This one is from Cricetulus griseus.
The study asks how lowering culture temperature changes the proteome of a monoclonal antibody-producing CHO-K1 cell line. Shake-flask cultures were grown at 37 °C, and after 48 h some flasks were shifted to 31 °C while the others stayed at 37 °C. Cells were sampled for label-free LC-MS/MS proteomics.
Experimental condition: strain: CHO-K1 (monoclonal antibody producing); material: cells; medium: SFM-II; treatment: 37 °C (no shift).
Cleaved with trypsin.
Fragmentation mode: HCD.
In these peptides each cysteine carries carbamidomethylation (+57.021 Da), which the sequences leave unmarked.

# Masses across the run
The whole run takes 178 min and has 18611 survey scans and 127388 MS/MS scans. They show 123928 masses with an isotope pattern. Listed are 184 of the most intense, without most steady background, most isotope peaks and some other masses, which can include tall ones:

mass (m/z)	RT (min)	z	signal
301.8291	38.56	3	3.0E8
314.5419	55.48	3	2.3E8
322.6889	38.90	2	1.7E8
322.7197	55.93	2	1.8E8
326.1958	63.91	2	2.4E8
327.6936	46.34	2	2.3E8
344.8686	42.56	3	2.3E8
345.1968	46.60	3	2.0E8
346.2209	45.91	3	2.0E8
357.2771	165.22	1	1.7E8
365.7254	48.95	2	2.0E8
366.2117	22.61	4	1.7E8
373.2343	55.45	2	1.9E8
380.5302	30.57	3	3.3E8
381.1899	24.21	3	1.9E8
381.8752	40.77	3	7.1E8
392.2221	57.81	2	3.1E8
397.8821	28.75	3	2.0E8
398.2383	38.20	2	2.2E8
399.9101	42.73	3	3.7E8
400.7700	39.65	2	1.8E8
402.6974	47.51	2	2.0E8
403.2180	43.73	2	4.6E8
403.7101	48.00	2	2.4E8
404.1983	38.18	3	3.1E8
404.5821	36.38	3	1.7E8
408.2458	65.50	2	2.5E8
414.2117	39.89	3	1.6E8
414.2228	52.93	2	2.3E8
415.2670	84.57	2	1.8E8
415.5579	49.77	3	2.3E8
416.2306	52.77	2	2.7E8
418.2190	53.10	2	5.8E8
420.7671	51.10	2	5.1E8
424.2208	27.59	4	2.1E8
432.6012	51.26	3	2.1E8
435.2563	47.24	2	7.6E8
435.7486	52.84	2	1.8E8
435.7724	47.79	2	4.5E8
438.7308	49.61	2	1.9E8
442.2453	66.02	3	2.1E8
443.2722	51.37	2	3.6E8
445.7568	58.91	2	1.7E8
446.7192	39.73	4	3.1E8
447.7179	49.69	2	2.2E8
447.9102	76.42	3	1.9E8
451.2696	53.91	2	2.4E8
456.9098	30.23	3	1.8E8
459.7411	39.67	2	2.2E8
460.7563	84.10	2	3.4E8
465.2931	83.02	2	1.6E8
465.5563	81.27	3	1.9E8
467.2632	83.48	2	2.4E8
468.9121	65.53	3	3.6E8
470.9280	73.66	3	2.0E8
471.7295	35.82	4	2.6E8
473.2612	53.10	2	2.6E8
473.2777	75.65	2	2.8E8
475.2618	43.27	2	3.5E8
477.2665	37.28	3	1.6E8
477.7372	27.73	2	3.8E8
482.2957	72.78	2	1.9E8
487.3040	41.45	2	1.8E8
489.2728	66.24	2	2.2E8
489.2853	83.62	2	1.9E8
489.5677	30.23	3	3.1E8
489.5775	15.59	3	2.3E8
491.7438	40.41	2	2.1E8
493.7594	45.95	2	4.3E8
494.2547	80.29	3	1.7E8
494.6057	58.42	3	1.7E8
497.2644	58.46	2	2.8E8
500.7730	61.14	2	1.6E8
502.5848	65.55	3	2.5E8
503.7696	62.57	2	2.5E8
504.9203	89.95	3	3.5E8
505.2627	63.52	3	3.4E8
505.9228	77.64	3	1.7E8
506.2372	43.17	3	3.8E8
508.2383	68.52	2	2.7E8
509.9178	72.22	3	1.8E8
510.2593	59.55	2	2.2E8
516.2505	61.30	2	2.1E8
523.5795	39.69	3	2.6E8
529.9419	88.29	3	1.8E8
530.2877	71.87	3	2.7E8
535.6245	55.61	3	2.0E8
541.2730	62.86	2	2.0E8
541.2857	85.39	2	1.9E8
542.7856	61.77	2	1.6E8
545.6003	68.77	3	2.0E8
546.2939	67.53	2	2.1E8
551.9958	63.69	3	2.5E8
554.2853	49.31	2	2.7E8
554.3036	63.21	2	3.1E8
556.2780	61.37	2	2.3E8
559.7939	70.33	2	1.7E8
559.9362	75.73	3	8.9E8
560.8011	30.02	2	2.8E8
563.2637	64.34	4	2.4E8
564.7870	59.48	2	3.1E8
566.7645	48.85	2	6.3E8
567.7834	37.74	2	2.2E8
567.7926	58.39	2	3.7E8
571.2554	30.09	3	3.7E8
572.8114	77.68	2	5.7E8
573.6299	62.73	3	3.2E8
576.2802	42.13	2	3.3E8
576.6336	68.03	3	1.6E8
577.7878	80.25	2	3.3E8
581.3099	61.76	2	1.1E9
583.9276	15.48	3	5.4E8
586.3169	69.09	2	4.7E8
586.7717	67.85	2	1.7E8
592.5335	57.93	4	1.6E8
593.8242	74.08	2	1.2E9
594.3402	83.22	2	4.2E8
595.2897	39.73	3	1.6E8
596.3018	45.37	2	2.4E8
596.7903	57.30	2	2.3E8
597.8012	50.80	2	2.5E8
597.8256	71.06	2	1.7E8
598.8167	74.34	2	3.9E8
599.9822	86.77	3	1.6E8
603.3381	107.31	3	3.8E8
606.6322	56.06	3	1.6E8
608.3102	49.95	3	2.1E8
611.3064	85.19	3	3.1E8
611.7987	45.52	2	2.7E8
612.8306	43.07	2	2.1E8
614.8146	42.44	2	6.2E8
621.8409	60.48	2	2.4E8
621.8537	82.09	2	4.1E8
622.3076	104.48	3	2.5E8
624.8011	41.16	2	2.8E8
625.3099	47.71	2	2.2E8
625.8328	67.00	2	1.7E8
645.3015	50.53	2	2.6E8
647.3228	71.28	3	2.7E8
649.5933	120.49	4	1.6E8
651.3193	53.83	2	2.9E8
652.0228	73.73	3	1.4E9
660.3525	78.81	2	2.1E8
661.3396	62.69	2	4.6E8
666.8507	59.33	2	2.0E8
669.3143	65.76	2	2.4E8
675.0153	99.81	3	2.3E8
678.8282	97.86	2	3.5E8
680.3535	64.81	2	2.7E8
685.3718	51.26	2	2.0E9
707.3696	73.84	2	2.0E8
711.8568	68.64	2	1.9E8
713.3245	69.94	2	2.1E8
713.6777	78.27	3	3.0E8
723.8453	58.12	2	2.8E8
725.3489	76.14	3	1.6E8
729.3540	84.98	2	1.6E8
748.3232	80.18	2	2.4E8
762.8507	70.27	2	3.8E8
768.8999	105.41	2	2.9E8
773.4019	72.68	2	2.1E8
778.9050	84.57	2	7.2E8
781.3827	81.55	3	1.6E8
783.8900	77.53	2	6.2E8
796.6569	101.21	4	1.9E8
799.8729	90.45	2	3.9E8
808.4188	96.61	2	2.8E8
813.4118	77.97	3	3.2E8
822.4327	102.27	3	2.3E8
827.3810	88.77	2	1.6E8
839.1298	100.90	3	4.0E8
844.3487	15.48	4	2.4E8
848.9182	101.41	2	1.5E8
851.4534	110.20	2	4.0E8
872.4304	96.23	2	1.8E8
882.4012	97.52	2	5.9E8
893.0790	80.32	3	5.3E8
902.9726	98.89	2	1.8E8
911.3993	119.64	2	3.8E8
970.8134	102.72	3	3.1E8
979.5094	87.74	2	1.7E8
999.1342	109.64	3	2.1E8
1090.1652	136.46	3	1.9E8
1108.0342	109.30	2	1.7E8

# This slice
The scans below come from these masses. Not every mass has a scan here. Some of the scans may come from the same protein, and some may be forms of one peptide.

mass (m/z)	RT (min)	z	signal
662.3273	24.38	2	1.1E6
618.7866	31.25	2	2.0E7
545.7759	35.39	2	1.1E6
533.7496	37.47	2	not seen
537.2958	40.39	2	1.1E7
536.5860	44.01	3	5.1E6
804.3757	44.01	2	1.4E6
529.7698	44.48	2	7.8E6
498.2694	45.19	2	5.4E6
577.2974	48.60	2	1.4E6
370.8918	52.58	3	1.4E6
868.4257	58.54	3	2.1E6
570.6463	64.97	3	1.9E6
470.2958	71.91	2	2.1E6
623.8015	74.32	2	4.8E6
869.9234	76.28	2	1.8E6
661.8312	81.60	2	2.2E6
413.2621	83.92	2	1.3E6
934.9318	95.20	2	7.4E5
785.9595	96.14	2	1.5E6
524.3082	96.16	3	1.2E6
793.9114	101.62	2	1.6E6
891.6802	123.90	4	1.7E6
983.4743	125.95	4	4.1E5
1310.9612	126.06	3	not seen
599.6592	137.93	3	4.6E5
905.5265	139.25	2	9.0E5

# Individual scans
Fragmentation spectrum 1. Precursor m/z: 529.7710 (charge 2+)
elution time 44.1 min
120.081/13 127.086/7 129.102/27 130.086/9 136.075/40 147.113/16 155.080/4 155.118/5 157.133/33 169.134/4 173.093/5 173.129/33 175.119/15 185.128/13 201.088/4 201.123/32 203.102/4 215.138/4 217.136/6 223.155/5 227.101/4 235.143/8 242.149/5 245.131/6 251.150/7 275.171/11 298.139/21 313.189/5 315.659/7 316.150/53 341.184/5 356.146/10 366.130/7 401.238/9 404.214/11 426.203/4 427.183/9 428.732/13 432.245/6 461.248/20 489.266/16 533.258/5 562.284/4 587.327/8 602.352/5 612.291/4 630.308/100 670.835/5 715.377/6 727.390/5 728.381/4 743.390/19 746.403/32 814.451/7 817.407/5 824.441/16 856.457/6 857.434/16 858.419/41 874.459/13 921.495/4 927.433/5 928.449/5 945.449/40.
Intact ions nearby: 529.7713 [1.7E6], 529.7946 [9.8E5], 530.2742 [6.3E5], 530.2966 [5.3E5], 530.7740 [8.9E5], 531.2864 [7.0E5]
Fragment annotation:
y_1 +K: 147.113
y_3 +AG: 275.171
y_4 +E: 404.214
y_5 +E: 533.258
y_6 +P: 630.308
y_6++: 315.659
y_7 +L: 743.390
y_8 +D: 858.419
y_9 +S: 945.449
b_2 +LS: 201.123
b_3 +D: 316.150
y_1-H2O: 129.102
y_1-NH3: 130.086
y_9-H2O: 927.433
b_3-H2O: 298.139
a_2: 173.129
int. EA-CO: 173.093
int. EA: 201.088
int. PE: 227.101
int. PEE: 356.146
int. PEEA: 427.183
Leading candidate: LSDLPEEAGK
Posterior probability: 99%
Protein: COX assembly mitochondrial protein (Cmc2, G3I0A3)
Likely also present: ALQGSLGGVEK, 2+, precursor 529.79. Ions: b_2 185.128, b_3 313.189, y_4 432.245, y_5 489.266, y_6 602.352, y_8 746.403, y_9 874.459

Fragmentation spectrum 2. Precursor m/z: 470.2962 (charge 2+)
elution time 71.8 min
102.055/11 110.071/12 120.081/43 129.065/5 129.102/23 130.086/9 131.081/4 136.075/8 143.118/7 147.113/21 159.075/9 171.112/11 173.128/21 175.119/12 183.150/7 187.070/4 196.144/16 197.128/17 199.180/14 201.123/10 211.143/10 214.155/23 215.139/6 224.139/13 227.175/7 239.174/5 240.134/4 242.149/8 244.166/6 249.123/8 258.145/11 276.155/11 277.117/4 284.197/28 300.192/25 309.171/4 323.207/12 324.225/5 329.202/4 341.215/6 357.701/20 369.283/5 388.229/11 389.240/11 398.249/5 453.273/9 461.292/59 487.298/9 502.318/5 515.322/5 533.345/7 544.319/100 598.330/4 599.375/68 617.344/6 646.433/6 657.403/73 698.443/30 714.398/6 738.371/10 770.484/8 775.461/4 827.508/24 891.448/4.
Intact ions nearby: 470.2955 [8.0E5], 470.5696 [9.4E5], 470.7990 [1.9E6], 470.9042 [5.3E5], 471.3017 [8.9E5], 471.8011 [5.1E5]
Fragment annotation:
y_1 +K: 147.113
y_2 +E: 276.155
y_3 +L: 389.240
y_4 +L: 502.318
y_5 +P: 599.375
y_5++: 300.192
y_6 +V: 698.443
b_2 +QI: 242.149
b_3 +V: 341.215
y_1-H2O: 129.102
y_1-NH3: 130.086
y_2-H2O: 258.145
b_2-H2O: 224.139
b_3-H2O: 323.207
b_5-H2O: 533.345
b_6-H2O: 646.433
a_2: 214.155
p-H2O++: 461.292
int. PLL: 324.225
int. PLLE: 453.273
imm E: 102.055
Leading candidate: QIVPLLEK
Posterior probability: 99%
Protein: tRNA (32-2'-O)-methyltransferase regulator THADA (Thada, A0A9J7G4P3)

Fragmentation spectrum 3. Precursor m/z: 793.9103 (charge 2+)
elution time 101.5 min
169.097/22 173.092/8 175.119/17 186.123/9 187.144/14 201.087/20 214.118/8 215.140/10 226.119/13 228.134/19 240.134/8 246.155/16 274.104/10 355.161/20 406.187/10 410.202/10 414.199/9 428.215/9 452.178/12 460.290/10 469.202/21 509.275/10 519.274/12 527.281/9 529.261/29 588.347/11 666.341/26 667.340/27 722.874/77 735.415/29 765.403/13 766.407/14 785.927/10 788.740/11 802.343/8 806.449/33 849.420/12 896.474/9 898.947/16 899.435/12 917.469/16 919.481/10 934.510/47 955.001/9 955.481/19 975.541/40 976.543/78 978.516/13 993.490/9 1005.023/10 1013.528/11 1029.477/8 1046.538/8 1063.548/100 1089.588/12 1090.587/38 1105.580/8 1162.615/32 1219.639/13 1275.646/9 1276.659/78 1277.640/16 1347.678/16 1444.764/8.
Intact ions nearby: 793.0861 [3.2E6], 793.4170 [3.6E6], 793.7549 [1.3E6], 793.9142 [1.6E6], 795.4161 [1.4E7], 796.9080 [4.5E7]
Fragment annotation:
y_1 +R: 175.119
y_2 +A: 246.155
y_3 +C: 406.187
y_4 +L: 519.274
y_5 +F: 666.341
y_6 +V: 765.403
y_8 +PL: 975.541
y_9 +N: 1089.588
y_11 +GE: 1275.646
b_3 +AAP: 240.134
b_12-H2O: 1162.615
y_5 isotope: 667.340
y_6 isotope: 766.407
y_8 isotope: 976.543
y_9 isotope: 1090.587
y_11 isotope: 1276.659
Leading candidate: AAPAGENPLVFLCAR via the M+1 peak
Posterior probability: 90%
Not ruled out: AAPAGEN(deam)PLVFLCAR (confidence 10%)
Deamidation and a 13C precursor both add about 1 Da.
Protein: Protein Mis18-alpha (Mis18a, A0A9J7FYS3)

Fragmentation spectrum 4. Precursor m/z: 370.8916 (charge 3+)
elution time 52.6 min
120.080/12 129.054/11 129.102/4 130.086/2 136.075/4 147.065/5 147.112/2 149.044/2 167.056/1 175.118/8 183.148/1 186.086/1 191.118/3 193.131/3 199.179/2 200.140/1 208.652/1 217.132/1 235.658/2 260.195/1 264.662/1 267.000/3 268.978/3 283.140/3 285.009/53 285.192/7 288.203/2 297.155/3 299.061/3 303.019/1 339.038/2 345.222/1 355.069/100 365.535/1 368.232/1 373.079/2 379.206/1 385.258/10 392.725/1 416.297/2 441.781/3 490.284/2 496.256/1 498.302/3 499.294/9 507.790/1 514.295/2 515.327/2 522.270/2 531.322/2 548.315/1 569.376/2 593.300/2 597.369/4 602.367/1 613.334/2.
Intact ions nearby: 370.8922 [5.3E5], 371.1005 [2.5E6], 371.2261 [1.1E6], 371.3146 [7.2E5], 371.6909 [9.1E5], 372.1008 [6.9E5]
Fragment annotation:
y_1 +R: 175.118
y_2 +L: 288.203
y_3 +P: 385.258
y_3++: 193.131
y_4 +E: 514.295
y_7++ +RLV: 441.781
y_8++ +D: 499.294
b_4: 498.302
b_5 +V: 597.369
y_3-NH3: 368.232
y_8-H2O++: 490.284
a_5: 569.376
Leading candidate: LDRLVEPLR
Posterior probability: 99%
Protein: Cullin-associated NEDD8-dissociated protein 1 isoform X2 (Cand1, A0A9J7F529)

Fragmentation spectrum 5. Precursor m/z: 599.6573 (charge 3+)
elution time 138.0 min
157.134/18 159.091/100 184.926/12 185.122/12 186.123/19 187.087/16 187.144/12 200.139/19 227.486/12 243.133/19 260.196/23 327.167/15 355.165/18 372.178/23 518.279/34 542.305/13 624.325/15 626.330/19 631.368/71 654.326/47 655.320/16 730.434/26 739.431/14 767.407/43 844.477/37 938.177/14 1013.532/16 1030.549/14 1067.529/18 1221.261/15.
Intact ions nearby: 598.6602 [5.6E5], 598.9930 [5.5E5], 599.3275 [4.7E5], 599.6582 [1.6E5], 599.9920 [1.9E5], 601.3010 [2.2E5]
Fragment annotation:
y_2 +IK: 260.196
y_4 +EE: 518.279
y_5 +L: 631.368
y_6 +V: 730.434
y_7 +N: 844.477
y_8 +W: 1030.549
b_5: 654.326
b_6 +L: 767.407
b_8 +WN: 1067.529
y_8-NH3: 1013.532
a_5: 626.330
int. LE: 243.133
int. LEE: 372.178
imm W: 159.091
Leading candidate: LPEQWLWNVLEEIK
Posterior probability: 98%
Protein: tRNA (32-2'-O)-methyltransferase regulator THADA (Thada, A0A9J7G4P3)

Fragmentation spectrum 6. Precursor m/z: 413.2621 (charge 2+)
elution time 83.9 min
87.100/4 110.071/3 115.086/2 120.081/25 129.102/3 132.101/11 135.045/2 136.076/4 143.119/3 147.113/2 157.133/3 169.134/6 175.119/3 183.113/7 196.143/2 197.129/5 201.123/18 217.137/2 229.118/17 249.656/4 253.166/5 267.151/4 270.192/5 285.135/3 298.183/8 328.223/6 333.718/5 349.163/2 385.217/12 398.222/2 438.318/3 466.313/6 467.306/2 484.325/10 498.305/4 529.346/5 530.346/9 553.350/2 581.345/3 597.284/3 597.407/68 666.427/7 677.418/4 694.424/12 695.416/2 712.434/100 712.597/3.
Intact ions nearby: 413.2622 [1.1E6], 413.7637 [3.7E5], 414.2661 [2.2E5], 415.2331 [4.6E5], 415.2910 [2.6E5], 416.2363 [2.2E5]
Fragment annotation:
y_1 +L: 132.101
y_3 +PV: 328.223
y_4 +R: 484.325
y_5 +L: 597.407
y_6 +D: 712.434
b_2 +ID: 229.118
b_4 +LR: 498.305
b_4++: 249.656
b_5++ +P: 298.183
b_6 +V: 694.424
y_4-H2O: 466.313
y_6-NH3: 695.416
a_2: 201.123
a_6: 666.427
int. PV-CO: 169.134
int. PV: 197.129
int. LR: 270.192
int. DLR: 385.217
Leading candidate: IDLRPVL
Posterior probability: 99%
Protein: Cullin-associated NEDD8-dissociated protein 1 isoform X2 (Cand1, A0A9J7F529)

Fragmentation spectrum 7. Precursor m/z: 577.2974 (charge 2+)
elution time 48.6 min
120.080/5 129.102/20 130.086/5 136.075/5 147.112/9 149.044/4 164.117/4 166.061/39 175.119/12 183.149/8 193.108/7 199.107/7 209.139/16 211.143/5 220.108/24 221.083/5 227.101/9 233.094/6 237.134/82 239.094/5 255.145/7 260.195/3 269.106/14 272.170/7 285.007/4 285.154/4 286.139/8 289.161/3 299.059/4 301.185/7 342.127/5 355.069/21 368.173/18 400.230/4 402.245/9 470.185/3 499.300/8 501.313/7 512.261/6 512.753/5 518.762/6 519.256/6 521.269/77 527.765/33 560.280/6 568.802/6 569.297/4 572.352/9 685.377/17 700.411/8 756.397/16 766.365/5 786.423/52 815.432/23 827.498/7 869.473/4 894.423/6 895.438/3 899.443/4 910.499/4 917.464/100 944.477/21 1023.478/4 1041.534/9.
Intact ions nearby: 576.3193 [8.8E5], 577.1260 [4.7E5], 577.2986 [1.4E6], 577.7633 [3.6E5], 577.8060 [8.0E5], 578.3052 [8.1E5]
Fragment annotation:
y_1 +R: 175.119
y_2 +P: 272.170
y_3 +Q: 400.230
y_4 +V: 499.300
y_5 +W: 685.377
y_6 +T: 786.423
y_7 +M: 917.464
y_8++ +H: 527.765
b_2 +VH: 237.134
b_3 +M: 368.173
y_2-NH3: 255.145
y_8-H2O++: 518.762
y_8-NH3++: 519.256
a_2: 209.139
int. MT: 233.094
int. HM: 269.106
Leading candidate: VHMTWVQPR
Posterior probability: 99%
Protein: 26S proteasome non-ATPase regulatory subunit 13 (Psmd13, A0A098KXC9)

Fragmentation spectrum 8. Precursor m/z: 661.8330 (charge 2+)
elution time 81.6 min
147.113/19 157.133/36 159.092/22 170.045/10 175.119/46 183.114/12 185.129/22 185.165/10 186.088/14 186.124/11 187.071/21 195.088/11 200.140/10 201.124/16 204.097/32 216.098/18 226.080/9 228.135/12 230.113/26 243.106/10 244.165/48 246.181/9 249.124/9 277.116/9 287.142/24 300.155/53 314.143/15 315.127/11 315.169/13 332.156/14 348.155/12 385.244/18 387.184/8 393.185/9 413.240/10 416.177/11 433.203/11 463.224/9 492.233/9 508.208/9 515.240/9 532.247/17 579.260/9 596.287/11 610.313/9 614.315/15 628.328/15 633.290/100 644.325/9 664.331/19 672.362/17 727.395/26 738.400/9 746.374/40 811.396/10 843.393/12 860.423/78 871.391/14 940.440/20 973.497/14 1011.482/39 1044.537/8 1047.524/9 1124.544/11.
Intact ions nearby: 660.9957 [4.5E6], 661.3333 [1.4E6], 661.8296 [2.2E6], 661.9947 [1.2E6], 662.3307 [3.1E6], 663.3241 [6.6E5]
Fragment annotation:
y_2 +NA: 204.097
y_3 +Q: 332.156
y_4 +T: 433.203
b_2 +IA: 185.129
b_3 +D: 300.155
b_4 +I: 413.240
b_6 +SQ: 628.328
b_7 +V: 727.395
y_2-H2O: 186.088
y_2-NH3: 187.071
y_3-H2O: 314.143
y_3-NH3: 315.127
y_4-NH3: 416.177
b_6-H2O: 610.313
b_9-H2O: 973.497
a_2: 157.133
a_4: 385.244
int. ADIS: 387.184
Leading candidate: IADISQVYTQNA
Posterior probability: 99%
Protein: Proteasome subunit alpha type (H671_5g14943, A0A061I019)

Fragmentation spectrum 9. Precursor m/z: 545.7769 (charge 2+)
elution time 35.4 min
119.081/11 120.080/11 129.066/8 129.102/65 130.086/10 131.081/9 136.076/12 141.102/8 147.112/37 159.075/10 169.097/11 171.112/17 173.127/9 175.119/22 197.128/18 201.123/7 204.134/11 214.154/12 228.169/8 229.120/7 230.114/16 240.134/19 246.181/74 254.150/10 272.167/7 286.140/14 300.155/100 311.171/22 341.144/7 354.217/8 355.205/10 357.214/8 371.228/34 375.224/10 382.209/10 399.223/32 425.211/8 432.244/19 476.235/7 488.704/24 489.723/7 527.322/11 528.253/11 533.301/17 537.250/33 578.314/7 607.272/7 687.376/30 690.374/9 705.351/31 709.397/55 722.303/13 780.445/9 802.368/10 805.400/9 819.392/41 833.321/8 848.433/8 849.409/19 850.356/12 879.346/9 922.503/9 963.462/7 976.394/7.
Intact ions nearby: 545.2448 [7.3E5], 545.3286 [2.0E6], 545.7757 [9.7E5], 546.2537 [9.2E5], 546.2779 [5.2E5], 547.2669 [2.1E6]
Fragment annotation:
y_1 +R: 175.119
y_5: 533.301
y_7 +GD: 705.351
y_8 +N: 819.392
b_2 +AS: 159.075
y_8-NH3: 802.368
b_3-H2O: 254.150
b_5-H2O: 425.211
a_2: 131.081
Leading candidate: ASLNGDSSIAR
Posterior probability: 90%
Protein: tRNA (32-2'-O)-methyltransferase regulator THADA (Thada, A0A9J7G4P3)

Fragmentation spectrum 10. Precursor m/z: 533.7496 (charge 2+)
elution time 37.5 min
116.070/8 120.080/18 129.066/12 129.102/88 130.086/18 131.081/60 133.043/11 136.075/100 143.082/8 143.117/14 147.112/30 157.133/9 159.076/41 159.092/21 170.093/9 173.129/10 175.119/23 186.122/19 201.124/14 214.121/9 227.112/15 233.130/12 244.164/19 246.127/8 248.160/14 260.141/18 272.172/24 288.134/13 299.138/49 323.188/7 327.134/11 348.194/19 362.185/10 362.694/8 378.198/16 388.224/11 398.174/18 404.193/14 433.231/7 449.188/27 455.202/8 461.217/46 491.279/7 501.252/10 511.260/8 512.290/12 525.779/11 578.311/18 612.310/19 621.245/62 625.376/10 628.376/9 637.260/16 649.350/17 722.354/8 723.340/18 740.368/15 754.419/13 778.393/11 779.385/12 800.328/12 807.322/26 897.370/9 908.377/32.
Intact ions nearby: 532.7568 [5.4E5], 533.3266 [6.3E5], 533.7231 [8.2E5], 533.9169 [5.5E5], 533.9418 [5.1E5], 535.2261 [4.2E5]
Fragment annotation:
y_2 +HA: 227.112
y_4 +GN: 398.174
y_5 +I: 511.260
y_6 +T: 612.310
y_7 +Q: 740.368
b_2 +YY: 327.134
b_3 +Q: 455.202
y_7-H2O: 722.354
y_7-NH3: 723.340
a_2: 299.138
imm Y: 136.075
Leading candidate: YYQTIGNHA
Posterior probability: 85%
Protein: 26S proteasome non-ATPase regulatory subunit 13 (Psmd13, A0A098KXC9)

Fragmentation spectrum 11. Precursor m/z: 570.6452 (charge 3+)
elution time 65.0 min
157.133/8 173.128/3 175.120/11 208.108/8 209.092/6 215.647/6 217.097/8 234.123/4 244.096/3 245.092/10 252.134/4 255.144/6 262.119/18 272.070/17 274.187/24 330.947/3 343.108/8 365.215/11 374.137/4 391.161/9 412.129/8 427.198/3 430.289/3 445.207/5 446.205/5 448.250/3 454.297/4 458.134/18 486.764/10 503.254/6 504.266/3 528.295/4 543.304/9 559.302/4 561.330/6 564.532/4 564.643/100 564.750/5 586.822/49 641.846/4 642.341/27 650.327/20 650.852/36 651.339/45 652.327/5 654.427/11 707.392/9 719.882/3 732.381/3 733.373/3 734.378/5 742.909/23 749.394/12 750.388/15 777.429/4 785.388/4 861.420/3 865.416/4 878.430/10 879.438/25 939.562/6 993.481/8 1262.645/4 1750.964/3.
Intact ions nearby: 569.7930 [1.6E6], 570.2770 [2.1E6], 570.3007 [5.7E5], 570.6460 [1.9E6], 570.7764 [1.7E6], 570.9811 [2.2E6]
Fragment annotation:
y_1 +R: 175.120
y_3 +VR: 430.289
y_3++: 215.647
y_8++: 486.764
y_9++ +L: 543.304
y_10++ +S: 586.822
y_11++ +Q: 650.852
y_12++ +L: 707.392
y_13++ +A: 742.909
y_6-NH3: 785.388
y_11-H2O++: 641.846
y_11-NH3++: 642.341
b_2-H2O: 208.108
b_2-NH3: 209.092
b_8-H2O: 777.429
b_12-H2O: 1262.645
p-H2O+++: 564.643
Leading candidate: QPALQSLGLQEDVRR
Posterior probability: 99%
Protein: tRNA (32-2'-O)-methyltransferase regulator THADA (Thada, A0A9J7G4P3)

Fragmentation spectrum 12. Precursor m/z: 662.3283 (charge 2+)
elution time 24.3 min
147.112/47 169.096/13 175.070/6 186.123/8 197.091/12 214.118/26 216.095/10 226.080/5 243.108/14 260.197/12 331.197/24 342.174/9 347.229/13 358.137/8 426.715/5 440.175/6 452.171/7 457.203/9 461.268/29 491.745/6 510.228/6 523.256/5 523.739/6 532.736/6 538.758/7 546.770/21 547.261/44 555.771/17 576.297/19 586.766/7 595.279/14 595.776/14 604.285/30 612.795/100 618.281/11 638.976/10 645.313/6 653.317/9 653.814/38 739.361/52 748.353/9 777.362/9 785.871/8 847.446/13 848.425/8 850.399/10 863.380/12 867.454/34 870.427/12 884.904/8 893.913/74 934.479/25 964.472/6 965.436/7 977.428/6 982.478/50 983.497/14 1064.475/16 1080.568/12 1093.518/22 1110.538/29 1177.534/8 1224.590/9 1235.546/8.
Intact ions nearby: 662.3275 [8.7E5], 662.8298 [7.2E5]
Fragment annotation:
y_1 +K: 147.112
y_2 +L: 260.197
y_3 +S: 347.229
y_4 +N: 461.268
y_7 +WMR: 934.479
b_6: 863.380
b_7 +N: 977.428
b_8 +S: 1064.475
b_8++: 532.736
b_9 +L: 1177.534
b_8-H2O++: 523.739
p-H2O++: 653.317
p-NH3++: 653.814
Leading candidate: FQNWMRNSLK
Posterior probability: 80%
Protein: Cell growth-regulating nucleolar protein (Lyar, G3GWE6), if the peptide is right

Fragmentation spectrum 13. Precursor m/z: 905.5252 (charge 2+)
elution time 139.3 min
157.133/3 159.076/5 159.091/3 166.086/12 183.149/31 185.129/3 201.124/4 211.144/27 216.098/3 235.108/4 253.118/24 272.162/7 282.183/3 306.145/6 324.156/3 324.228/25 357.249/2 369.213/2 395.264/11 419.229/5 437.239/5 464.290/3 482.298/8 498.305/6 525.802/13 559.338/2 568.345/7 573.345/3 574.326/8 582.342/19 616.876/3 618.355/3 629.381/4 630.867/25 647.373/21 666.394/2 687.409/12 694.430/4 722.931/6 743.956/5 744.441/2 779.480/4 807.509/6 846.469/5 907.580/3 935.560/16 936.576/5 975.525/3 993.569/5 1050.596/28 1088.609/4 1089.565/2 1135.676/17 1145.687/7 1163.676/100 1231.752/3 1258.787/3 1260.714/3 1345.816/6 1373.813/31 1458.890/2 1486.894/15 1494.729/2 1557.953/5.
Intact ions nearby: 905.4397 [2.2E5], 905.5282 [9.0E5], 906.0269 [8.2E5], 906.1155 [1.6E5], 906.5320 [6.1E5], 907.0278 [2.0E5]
Fragment annotation:
y_1 +F: 166.086
y_2 +S: 253.118
y_3 +A: 324.156
y_4 +L: 437.239
y_6 +PI: 647.373
b_4: 498.305
b_6 +PV: 694.430
b_7 +L: 807.509
b_9 +GE: 993.569
b_10 +G: 1050.596
b_10++: 525.802
b_11 +L: 1163.676
b_11++: 582.342
b_12 +P: 1260.714
b_12++: 630.867
b_13 +I: 1373.813
b_13++: 687.409
b_14 +L: 1486.894
b_14++: 743.956
b_15 +A: 1557.953
b_15++: 779.480
y_2-H2O: 235.108
y_3-H2O: 306.145
y_4-H2O: 419.229
b_11-H2O++: 573.345
a_2: 201.124
a_11: 1135.676
a_13: 1345.816
int. LA-CO: 157.133
int. AS: 159.076
int. LP-CO: 183.149
int. LA: 185.129
int. LP: 211.144
int. LAS: 272.162
int. LPI: 324.228
int. PILA: 395.264
int. PILAS: 482.298
Leading candidate: IDLRPVLGEGLPILASF
Posterior probability: 99%
Protein: Cullin-associated NEDD8-dissociated protein 1 isoform X2 (Cand1, A0A9J7F529)

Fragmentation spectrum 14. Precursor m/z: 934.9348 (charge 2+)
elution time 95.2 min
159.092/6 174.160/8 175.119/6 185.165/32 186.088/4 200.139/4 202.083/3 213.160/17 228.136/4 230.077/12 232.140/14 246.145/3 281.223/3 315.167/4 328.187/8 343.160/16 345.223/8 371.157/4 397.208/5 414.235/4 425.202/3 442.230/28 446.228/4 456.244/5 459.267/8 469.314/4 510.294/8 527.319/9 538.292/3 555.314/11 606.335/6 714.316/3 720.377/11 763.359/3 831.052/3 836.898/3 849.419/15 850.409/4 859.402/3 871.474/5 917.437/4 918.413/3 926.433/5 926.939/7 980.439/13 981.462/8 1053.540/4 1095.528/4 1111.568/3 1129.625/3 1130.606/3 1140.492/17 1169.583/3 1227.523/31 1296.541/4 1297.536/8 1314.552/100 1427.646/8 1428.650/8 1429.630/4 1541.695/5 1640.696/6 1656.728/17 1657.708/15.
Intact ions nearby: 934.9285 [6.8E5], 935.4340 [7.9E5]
Fragment annotation:
y_1 +R: 175.119
y_2 +G: 232.140
y_3 +L: 345.223
y_4 +N: 459.267
y_5 +F: 606.335
y_6 +N: 720.377
y_7 +E: 849.419
y_9 +CM: 1140.492
y_10 +S: 1227.523
y_11 +S: 1314.552
y_12 +I: 1427.646
y_12++: 714.316
y_13 +N: 1541.695
b_2 +VI: 213.160
b_3 +D: 328.187
b_4 +N: 442.230
b_5 +I: 555.314
y_11-H2O: 1296.541
y_11-NH3: 1297.536
b_4-NH3: 425.202
b_5-NH3: 538.292
a_2: 185.165
a_4: 414.235
a_5: 527.319
int. NI-CO: 200.139
int. DN-CO: 202.083
int. NI: 228.136
int. DN: 230.077
int. NIS: 315.167
int. IDN: 343.160
int. IDNI: 456.244
y_12 isotope: 1428.650
Leading candidate: VIDNISSCMENFNLGR
Posterior probability: 99%
Protein: tRNA (32-2'-O)-methyltransferase regulator THADA (Thada, A0A9J7G4P3)

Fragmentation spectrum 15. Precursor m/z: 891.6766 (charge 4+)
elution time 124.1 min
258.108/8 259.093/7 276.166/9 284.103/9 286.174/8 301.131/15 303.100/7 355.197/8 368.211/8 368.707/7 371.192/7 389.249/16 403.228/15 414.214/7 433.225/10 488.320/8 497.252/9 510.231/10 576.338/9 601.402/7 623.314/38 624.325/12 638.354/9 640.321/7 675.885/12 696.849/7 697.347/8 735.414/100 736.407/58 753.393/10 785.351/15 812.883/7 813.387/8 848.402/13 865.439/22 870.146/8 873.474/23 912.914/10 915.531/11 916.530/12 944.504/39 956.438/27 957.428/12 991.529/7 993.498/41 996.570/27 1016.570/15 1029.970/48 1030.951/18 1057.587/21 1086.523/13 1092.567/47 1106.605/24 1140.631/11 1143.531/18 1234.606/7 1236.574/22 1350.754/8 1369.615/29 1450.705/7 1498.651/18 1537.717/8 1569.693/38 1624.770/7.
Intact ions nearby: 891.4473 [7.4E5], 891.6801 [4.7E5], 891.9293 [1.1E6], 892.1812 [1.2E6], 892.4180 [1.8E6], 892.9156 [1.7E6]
Fragment annotation:
y_6: 638.354
y_7 +P: 735.414
y_7++: 368.211
y_9 +QQ: 991.529
y_11 +QD: 1234.606
y_13 +SE: 1450.705
y_14 +S: 1537.717
y_15 +S: 1624.770
y_15++: 812.883
y_16++ +A: 848.402
y_17++ +E: 912.914
y_18++ +S: 956.438
y_19++ +F: 1029.970
y_20++ +I: 1086.523
y_21++ +N: 1143.531
y_22++ +W: 1236.574
b_5: 510.231
b_6 +I: 623.314
b_7 +L: 736.407
b_7++: 368.707
b_8 +E: 865.439
b_8++: 433.225
b_9 +Q: 993.498
b_9++: 497.252
b_10 +V: 1092.567
b_12++ +WN: 696.849
b_13++ +I: 753.393
int. EQ: 258.108
int. WN: 301.131
int. LEQ: 371.192
int. QVW: 414.214
b_12++ isotope: 697.347
y_15++ isotope: 813.387
Leading candidate: VHSDAILEQVWNIFSEASSSEQDQQPPSHVAK
Posterior probability: 99%
Protein: Cell growth-regulating nucleolar protein (Lyar, G3GWE6)

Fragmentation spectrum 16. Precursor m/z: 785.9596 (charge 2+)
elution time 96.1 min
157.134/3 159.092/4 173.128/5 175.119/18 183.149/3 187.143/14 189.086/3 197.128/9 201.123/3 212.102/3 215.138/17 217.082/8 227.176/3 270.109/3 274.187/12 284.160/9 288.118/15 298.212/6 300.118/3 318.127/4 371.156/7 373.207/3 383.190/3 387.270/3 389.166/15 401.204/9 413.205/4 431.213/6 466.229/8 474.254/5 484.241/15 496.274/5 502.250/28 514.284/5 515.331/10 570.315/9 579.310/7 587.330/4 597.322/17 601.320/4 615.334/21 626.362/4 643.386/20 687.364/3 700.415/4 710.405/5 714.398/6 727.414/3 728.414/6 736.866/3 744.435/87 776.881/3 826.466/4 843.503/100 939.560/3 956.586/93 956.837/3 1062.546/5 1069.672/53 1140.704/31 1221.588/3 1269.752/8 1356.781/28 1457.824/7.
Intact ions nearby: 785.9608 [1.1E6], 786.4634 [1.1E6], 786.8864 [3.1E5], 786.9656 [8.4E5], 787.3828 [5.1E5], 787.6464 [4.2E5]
Fragment annotation:
y_1 +R: 175.119
y_2 +V: 274.187
y_3 +L: 387.270
y_4 +Q: 515.331
y_5 +Q: 643.386
y_6 +T: 744.435
y_7 +V: 843.503
y_8 +L: 956.586
y_9 +L: 1069.672
y_10 +A: 1140.704
y_11 +E: 1269.752
y_12 +S: 1356.781
y_13 +T: 1457.824
b_2 +IT: 215.138
b_4 +SE: 431.213
b_5 +A: 502.250
b_6 +L: 615.334
b_7 +L: 728.414
y_5-NH3: 626.362
y_6-NH3: 727.414
y_8-NH3: 939.560
b_2-H2O: 197.128
b_3-H2O: 284.160
b_4-H2O: 413.205
b_5-H2O: 484.241
b_6-H2O: 597.322
b_7-H2O: 710.405
a_2: 187.143
a_5: 474.254
int. VT-CO: 173.128
int. TS: 189.086
int. VT: 201.123
int. SE: 217.082
int. LL: 227.176
int. SEA-H2O: 270.109
int. SEA: 288.118
int. ALL: 298.212
int. TSE-H2O: 300.118
int. TSE: 318.127
int. TSEA: 389.166
int. SEAL: 401.204
Leading candidate: ITSEALLVTQQLVR
Posterior probability: 99%
Protein: Cullin-associated NEDD8-dissociated protein 1 isoform X2 (Cand1, A0A9J7F529)

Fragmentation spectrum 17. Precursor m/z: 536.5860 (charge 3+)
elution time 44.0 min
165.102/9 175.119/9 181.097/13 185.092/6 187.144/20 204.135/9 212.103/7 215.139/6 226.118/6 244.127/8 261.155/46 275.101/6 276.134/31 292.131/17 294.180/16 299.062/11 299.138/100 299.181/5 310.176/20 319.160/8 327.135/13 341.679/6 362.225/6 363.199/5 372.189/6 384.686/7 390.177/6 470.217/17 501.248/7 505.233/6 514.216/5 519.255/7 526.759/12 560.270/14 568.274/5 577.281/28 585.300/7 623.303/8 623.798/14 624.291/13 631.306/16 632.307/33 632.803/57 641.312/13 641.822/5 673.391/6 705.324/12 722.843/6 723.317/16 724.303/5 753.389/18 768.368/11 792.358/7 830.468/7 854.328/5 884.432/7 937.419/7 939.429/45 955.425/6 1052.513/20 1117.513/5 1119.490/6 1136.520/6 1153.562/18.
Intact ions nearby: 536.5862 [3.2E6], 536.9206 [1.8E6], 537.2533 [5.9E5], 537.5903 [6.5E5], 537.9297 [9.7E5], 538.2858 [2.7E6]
Compared with scan 10, the neutral mass is about 541.25 Da heavier. Shared peaks include that scan's b_2. Moved by the same mass: scan 10's y_2 to 768.368 (y_6 here), y_4 to 939.429 (y_8 here), y_5 to 1052.513 (y_9 here), y_6 to 1153.562 (y_10 here).
Fragment annotation:
y_2 +YK: 310.176
y_4 +SY: 560.270
y_5 +A: 631.306
y_6 +H: 768.368
y_6++: 384.686
y_8 +GN: 939.429
y_8++: 470.217
y_9 +I: 1052.513
y_9++: 526.759
y_10 +T: 1153.562
y_10++: 577.281
y_11++ +Q: 641.312
y_12++ +Y: 722.843
b_2 +YY: 327.135
y_10-H2O++: 568.274
y_11-H2O++: 632.307
y_11-NH3++: 632.803
a_2: 299.138
int. TI-CO: 187.144
int. TI: 215.139
int. YQ: 292.131
Leading candidate: YYQTIGNHASYYK
Posterior probability: 99%
Protein: 26S proteasome non-ATPase regulatory subunit 13 (Psmd13, A0A098KXC9)

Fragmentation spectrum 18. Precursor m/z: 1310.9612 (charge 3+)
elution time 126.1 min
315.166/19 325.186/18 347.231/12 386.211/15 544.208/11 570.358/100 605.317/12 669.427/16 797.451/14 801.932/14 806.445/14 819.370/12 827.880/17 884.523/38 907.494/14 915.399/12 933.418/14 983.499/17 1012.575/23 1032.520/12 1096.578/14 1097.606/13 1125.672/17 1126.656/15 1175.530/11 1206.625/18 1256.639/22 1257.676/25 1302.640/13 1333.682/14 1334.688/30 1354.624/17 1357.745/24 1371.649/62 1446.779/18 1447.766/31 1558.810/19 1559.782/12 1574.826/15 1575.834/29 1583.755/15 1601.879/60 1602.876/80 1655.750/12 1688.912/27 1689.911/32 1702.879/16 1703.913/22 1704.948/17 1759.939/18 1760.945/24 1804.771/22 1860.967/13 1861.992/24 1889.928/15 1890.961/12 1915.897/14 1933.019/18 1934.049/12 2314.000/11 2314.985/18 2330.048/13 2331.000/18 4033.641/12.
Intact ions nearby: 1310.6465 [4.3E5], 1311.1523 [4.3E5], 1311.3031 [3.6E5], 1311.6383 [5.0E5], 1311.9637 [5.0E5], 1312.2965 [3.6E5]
Fragment annotation:
y_5: 570.358
y_6 +V: 669.427
y_8 +SQ: 884.523
y_9 +Q: 1012.575
y_10 +L: 1125.672
y_12 +TM: 1357.745
y_14 +PF: 1601.879
b_3 +QTR: 386.211
b_8: 983.499
b_9 +L: 1096.578
b_10 +C: 1256.639
b_11 +D: 1371.649
b_13 +PD: 1583.755
b_14++ +A: 827.880
b_20: 2330.048
y_16-H2O++: 907.494
b_11-NH3: 1354.624
b_14-NH3++: 819.370
int. VQS: 315.166
int. PVQ: 325.186
int. PDAME: 544.208
y_14 isotope: 1602.876
Leading candidate: QTRPVQSWLCDPDAMEQGETPFTMLQSQVPNIVK
Posterior probability: 90%
Protein: Cullin-associated NEDD8-dissociated protein 1 isoform X2 (Cand1, A0A9J7F529)

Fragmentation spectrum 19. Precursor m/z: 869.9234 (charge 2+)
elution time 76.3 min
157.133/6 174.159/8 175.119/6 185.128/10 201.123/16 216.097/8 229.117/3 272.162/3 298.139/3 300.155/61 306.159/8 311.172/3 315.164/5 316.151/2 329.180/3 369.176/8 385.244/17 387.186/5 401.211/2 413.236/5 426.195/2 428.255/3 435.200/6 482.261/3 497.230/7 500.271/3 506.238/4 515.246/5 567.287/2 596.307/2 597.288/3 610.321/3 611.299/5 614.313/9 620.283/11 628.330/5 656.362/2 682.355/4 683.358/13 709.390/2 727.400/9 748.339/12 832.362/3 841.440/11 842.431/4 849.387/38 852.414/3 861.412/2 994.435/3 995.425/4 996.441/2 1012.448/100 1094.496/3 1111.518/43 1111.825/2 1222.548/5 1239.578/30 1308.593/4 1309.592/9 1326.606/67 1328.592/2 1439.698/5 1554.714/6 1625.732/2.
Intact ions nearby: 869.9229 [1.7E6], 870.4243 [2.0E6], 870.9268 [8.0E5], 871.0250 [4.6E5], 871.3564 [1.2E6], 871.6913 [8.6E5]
Against scan 8, the neutral mass is about 416.18 Da heavier. The peaks in common include that scan's b_2, b_3, b_4, b_6 and b_7. Moved by the same mass: scan 8's y_2 to 620.283 (y_5 here), y_3 to 748.339 (y_6 here), y_4 to 849.387 (y_7 here).
Fragment annotation:
y_1 +R: 175.119
y_2 +M: 306.159
y_3 +E: 435.200
y_4 +A: 506.238
y_5 +N: 620.283
y_6 +Q: 748.339
y_7 +T: 849.387
y_8 +Y: 1012.448
y_9 +V: 1111.518
y_10 +Q: 1239.578
y_11 +S: 1326.606
y_12 +I: 1439.698
y_13 +D: 1554.714
b_2 +IA: 185.128
b_3 +D: 300.155
b_4 +I: 413.236
b_5 +S: 500.271
b_6 +Q: 628.330
b_7 +V: 727.400
y_7-NH3: 832.362
y_8-H2O: 994.435
y_8-NH3: 995.425
y_9-NH3: 1094.496
y_10-NH3: 1222.548
y_11-H2O: 1308.593
y_11-NH3: 1309.592
b_5-H2O: 482.261
b_6-H2O: 610.321
b_6-NH3: 611.299
b_7-H2O: 709.390
a_2: 157.133
a_3: 272.162
a_4: 385.244
p-NH3++: 861.412
int. IS: 201.123
int. SQ: 216.097
int. DI: 229.117
int. DIS-H2O: 298.139
int. ISQ-H2O: 311.172
int. SQV: 315.164
int. DIS: 316.151
int. ISQ: 329.180
int. ADIS: 387.186
Leading candidate: IADISQVYTQNAEMR
Posterior probability: 99%
Protein: Proteasome subunit alpha type (H671_5g14943, A0A061I019)

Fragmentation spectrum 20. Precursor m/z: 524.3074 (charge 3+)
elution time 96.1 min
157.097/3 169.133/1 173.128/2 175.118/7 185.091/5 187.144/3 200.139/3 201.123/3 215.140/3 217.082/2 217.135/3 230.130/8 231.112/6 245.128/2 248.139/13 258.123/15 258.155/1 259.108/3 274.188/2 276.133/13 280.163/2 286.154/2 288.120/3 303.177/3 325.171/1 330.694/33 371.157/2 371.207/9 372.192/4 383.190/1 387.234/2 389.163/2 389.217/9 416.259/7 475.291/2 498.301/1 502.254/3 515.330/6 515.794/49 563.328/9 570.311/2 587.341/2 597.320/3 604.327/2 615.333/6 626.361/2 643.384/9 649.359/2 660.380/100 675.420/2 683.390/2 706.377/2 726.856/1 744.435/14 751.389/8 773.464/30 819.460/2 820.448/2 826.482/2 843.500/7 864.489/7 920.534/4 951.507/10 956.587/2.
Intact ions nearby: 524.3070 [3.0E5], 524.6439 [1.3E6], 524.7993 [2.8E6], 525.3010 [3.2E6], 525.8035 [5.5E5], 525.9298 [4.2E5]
Same neutral mass as scan 16, in a different charge state and at about the same time. The peaks in common include scan 16's b_6, y_1, y_2, y_4, y_5, y_6, y_7 and y_8.
Fragment annotation:
y_1 +R: 175.118
y_2 +V: 274.188
y_4 +QL: 515.330
y_5 +Q: 643.384
y_6 +T: 744.435
y_7 +V: 843.500
y_8 +L: 956.587
b_2 +IT: 215.140
b_5 +SEA: 502.254
b_6 +L: 615.333
y_4-NH3: 498.301
y_5-NH3: 626.361
y_7-NH3: 826.482
b_6-H2O: 597.320
a_2: 187.144
a_6: 587.341
Leading candidate: ITSEALLVTQQLVR
Posterior probability: 90%
Protein: Cullin-associated NEDD8-dissociated protein 1 isoform X2 (Cand1, A0A9J7F529)
Likely also present: QFLPFLQR, 2+, precursor 524.80. Ions: b_2 276.133, y_2 303.177, b_3 389.217, y_3 416.259, y_4 563.328, y_5 660.380, y_6 773.464, y_7 920.534

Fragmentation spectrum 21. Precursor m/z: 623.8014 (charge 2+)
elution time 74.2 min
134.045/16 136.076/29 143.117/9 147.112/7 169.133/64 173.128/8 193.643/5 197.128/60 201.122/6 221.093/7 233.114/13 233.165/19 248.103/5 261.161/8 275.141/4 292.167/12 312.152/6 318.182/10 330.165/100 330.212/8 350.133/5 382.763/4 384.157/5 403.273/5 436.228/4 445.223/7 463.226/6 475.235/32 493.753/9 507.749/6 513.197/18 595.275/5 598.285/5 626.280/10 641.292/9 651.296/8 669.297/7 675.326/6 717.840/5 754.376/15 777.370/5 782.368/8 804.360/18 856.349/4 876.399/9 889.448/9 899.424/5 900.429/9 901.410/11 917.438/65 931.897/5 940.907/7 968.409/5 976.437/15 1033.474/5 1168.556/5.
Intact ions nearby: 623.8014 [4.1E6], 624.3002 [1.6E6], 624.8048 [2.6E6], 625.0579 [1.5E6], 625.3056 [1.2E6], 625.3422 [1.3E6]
Fragment annotation:
y_1 +D: 134.045
y_2 +V: 233.114
y_3 +P: 330.165
b_2 +YK: 292.167
b_5 +YGY: 675.326
b_6 +E: 804.360
b_7 +I: 917.438
b_8++ +P: 507.749
y_3-H2O: 312.152
b_2-NH3: 275.141
b_7-H2O: 899.424
b_7-NH3: 900.429
a_7: 889.448
int. GYE: 350.133
int. YGY: 384.157
int. YGYE: 513.197
imm Y: 136.076
Leading candidate: YKYGYEIPVD
Posterior probability: 99%
Protein: Proteasome subunit alpha type (H671_5g14943, A0A061I019)

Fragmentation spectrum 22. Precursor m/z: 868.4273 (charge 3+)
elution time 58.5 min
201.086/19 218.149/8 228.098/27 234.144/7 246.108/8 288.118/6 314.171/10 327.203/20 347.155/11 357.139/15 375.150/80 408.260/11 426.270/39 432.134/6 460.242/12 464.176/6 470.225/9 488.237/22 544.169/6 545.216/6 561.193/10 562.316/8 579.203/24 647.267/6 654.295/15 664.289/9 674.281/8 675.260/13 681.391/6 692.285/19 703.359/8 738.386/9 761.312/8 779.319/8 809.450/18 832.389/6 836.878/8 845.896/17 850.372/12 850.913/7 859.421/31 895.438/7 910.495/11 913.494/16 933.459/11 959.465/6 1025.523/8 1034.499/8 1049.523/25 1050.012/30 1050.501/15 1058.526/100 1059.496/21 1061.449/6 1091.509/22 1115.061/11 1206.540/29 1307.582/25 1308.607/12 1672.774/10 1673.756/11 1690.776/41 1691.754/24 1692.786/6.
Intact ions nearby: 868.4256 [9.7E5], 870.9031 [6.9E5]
Fragment annotation:
y_2 +AK: 218.149
y_6: 703.359
y_7 +E: 832.389
y_8 +T: 933.459
y_9 +T: 1034.499
y_10 +G: 1091.509
y_11 +N(deam): 1206.540
y_12 +T: 1307.582
y_12++: 654.295
y_16: 1690.776
y_16++: 845.896
y_17++ +V: 895.438
y_18++ +K: 959.465
y_20++ +PT: 1058.526
y_21++ +I: 1115.061
b_3 +SSA: 246.108
b_4 +E: 375.150
b_5 +I: 488.237
b_9: 913.494
y_16-H2O: 1672.774
y_16-NH3: 1673.756
y_16-H2O++: 836.878
y_20-H2O++: 1049.523
y_20-NH3++: 1050.012
b_3-H2O: 228.098
b_4-H2O: 357.139
b_5-H2O: 470.225
a_4: 347.155
a_5: 460.242
int. AE: 201.086
int. SAE: 288.118
int. AEI: 314.171
int. PTK: 327.203
int. PTKV: 426.270
Leading candidate: SSAEIPTKVPSAQTN(deam)GTTEEQVEAK
Posterior probability: 99%
Protein: Cell growth-regulating nucleolar protein (Lyar, G3GWE6)

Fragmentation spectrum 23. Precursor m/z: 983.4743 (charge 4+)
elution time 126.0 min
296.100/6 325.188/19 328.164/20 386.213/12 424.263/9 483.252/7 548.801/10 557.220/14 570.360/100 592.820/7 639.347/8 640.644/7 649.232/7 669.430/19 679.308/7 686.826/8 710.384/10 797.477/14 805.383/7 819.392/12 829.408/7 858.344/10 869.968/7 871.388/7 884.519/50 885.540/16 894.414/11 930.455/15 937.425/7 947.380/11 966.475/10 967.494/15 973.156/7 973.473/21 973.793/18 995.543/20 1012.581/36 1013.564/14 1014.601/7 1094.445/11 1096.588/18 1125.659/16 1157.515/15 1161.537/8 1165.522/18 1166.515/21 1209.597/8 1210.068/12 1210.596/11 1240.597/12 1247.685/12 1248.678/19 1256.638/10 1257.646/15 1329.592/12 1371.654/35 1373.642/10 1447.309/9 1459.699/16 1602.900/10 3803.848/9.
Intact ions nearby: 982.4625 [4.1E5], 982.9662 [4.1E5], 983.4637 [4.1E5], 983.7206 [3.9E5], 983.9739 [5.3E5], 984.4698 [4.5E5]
The same neutral mass as scan 18, at another charge and at about the same time. The peaks in common include that scan's b_9, b_10, b_11, y_5, y_6, y_8, y_9 and y_10.
Fragment annotation:
y_5: 570.360
y_6 +V: 669.430
y_7 +Q: 797.477
y_8 +S: 884.519
y_9 +Q: 1012.581
y_10 +L: 1125.659
b_3 +QTR: 386.213
b_6 +PVQ: 710.384
b_9 +SWL: 1096.588
b_9++: 548.801
b_10 +C: 1256.638
b_11 +D: 1371.654
b_20++: 1165.522
y_9-NH3: 995.543
b_8-NH3: 966.475
b_8-H2O++: 483.252
b_23-NH3++: 1329.592
int. PVQ: 325.188
b_10 isotope: 1257.646
Leading candidate: QTRPVQSWLCDPDAMEQGETPFTMLQSQVPNIVK
Posterior probability: 90%
Protein: Cullin-associated NEDD8-dissociated protein 1 isoform X2 (Cand1, A0A9J7F529)

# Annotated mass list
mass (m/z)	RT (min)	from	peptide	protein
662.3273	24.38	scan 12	FQNWMRNSLK (uncertain)	Lyar, if the peptide is right
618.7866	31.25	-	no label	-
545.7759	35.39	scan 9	ASLNGDSSIAR	Thada
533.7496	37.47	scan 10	YYQTIGNHA	Psmd13
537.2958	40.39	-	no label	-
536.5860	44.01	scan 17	YYQTIGNHASYYK	Psmd13
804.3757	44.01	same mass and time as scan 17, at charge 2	YYQTIGNHASYYK	Psmd13
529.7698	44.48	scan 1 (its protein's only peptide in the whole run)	LSDLPEEAGK	Cmc2 (rests on one peptide)
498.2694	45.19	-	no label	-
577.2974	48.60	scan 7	VHMTWVQPR	Psmd13
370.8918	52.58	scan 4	LDRLVEPLR	Cand1
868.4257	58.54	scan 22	SSAEIPTKVPSAQTN(deam)GTTEEQVEAK	Lyar
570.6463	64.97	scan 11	QPALQSLGLQEDVRR	Thada
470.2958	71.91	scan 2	QIVPLLEK	Thada
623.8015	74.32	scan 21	YKYGYEIPVD	Proteasome subunit alpha type (A0A061I019)
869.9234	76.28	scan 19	IADISQVYTQNAEMR	Proteasome subunit alpha type (A0A061I019)
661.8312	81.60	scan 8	IADISQVYTQNA	Proteasome subunit alpha type (A0A061I019)
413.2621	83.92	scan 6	IDLRPVL	Cand1
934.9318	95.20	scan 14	VIDNISSCMENFNLGR	Thada
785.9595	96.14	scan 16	ITSEALLVTQQLVR	Cand1
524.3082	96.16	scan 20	ITSEALLVTQQLVR	Cand1
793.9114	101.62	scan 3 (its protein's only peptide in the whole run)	AAPAGENPLVFLCAR via the M+1 peak	Mis18a (rests on one peptide)
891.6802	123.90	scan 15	VHSDAILEQVWNIFSEASSSEQDQQPPSHVAK	Lyar
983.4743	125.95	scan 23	QTRPVQSWLCDPDAMEQGETPFTMLQSQVPNIVK	Cand1
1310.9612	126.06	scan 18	QTRPVQSWLCDPDAMEQGETPFTMLQSQVPNIVK	Cand1
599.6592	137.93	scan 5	LPEQWLWNVLEEIK	Thada
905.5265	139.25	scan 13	IDLRPVLGEGLPILASF	Cand1

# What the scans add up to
- Scans 2, 5, 9, 11 and 14: 5 peptides of tRNA (32-2'-O)-methyltransferase regulator THADA (Thada, A0A9J7G4P3). These scans cover residues 57-64, 137-152, 411-421, 1159-1172 and 1504-1518 of its 1995 residues.
- Scans 4, 6, 13, 16, 18, 20 and 23: 5 peptides of Cullin-associated NEDD8-dissociated protein 1 isoform X2 (Cand1, A0A9J7F529). These scans cover residues 404-437, 535-548, 642-658 and 1142-1150 of its 1230 residues.
- Scans 7, 10 and 17: 3 peptides of 26S proteasome non-ATPase regulatory subunit 13 (Psmd13, A0A098KXC9). These scans cover residues 162-174 and 331-339 of its 376 residues.
- Scans 8, 19 and 21: 3 peptides of Proteasome subunit alpha type (H671_5g14943, A0A061I019). These scans cover residues 103-112 and 118-132 of its 250 residues.
- Scans 15 and 22: 2 peptides of Cell growth-regulating nucleolar protein (Lyar, G3GWE6). These scans cover residues 124-180 of its 382 residues. Scan 12 may belong here too.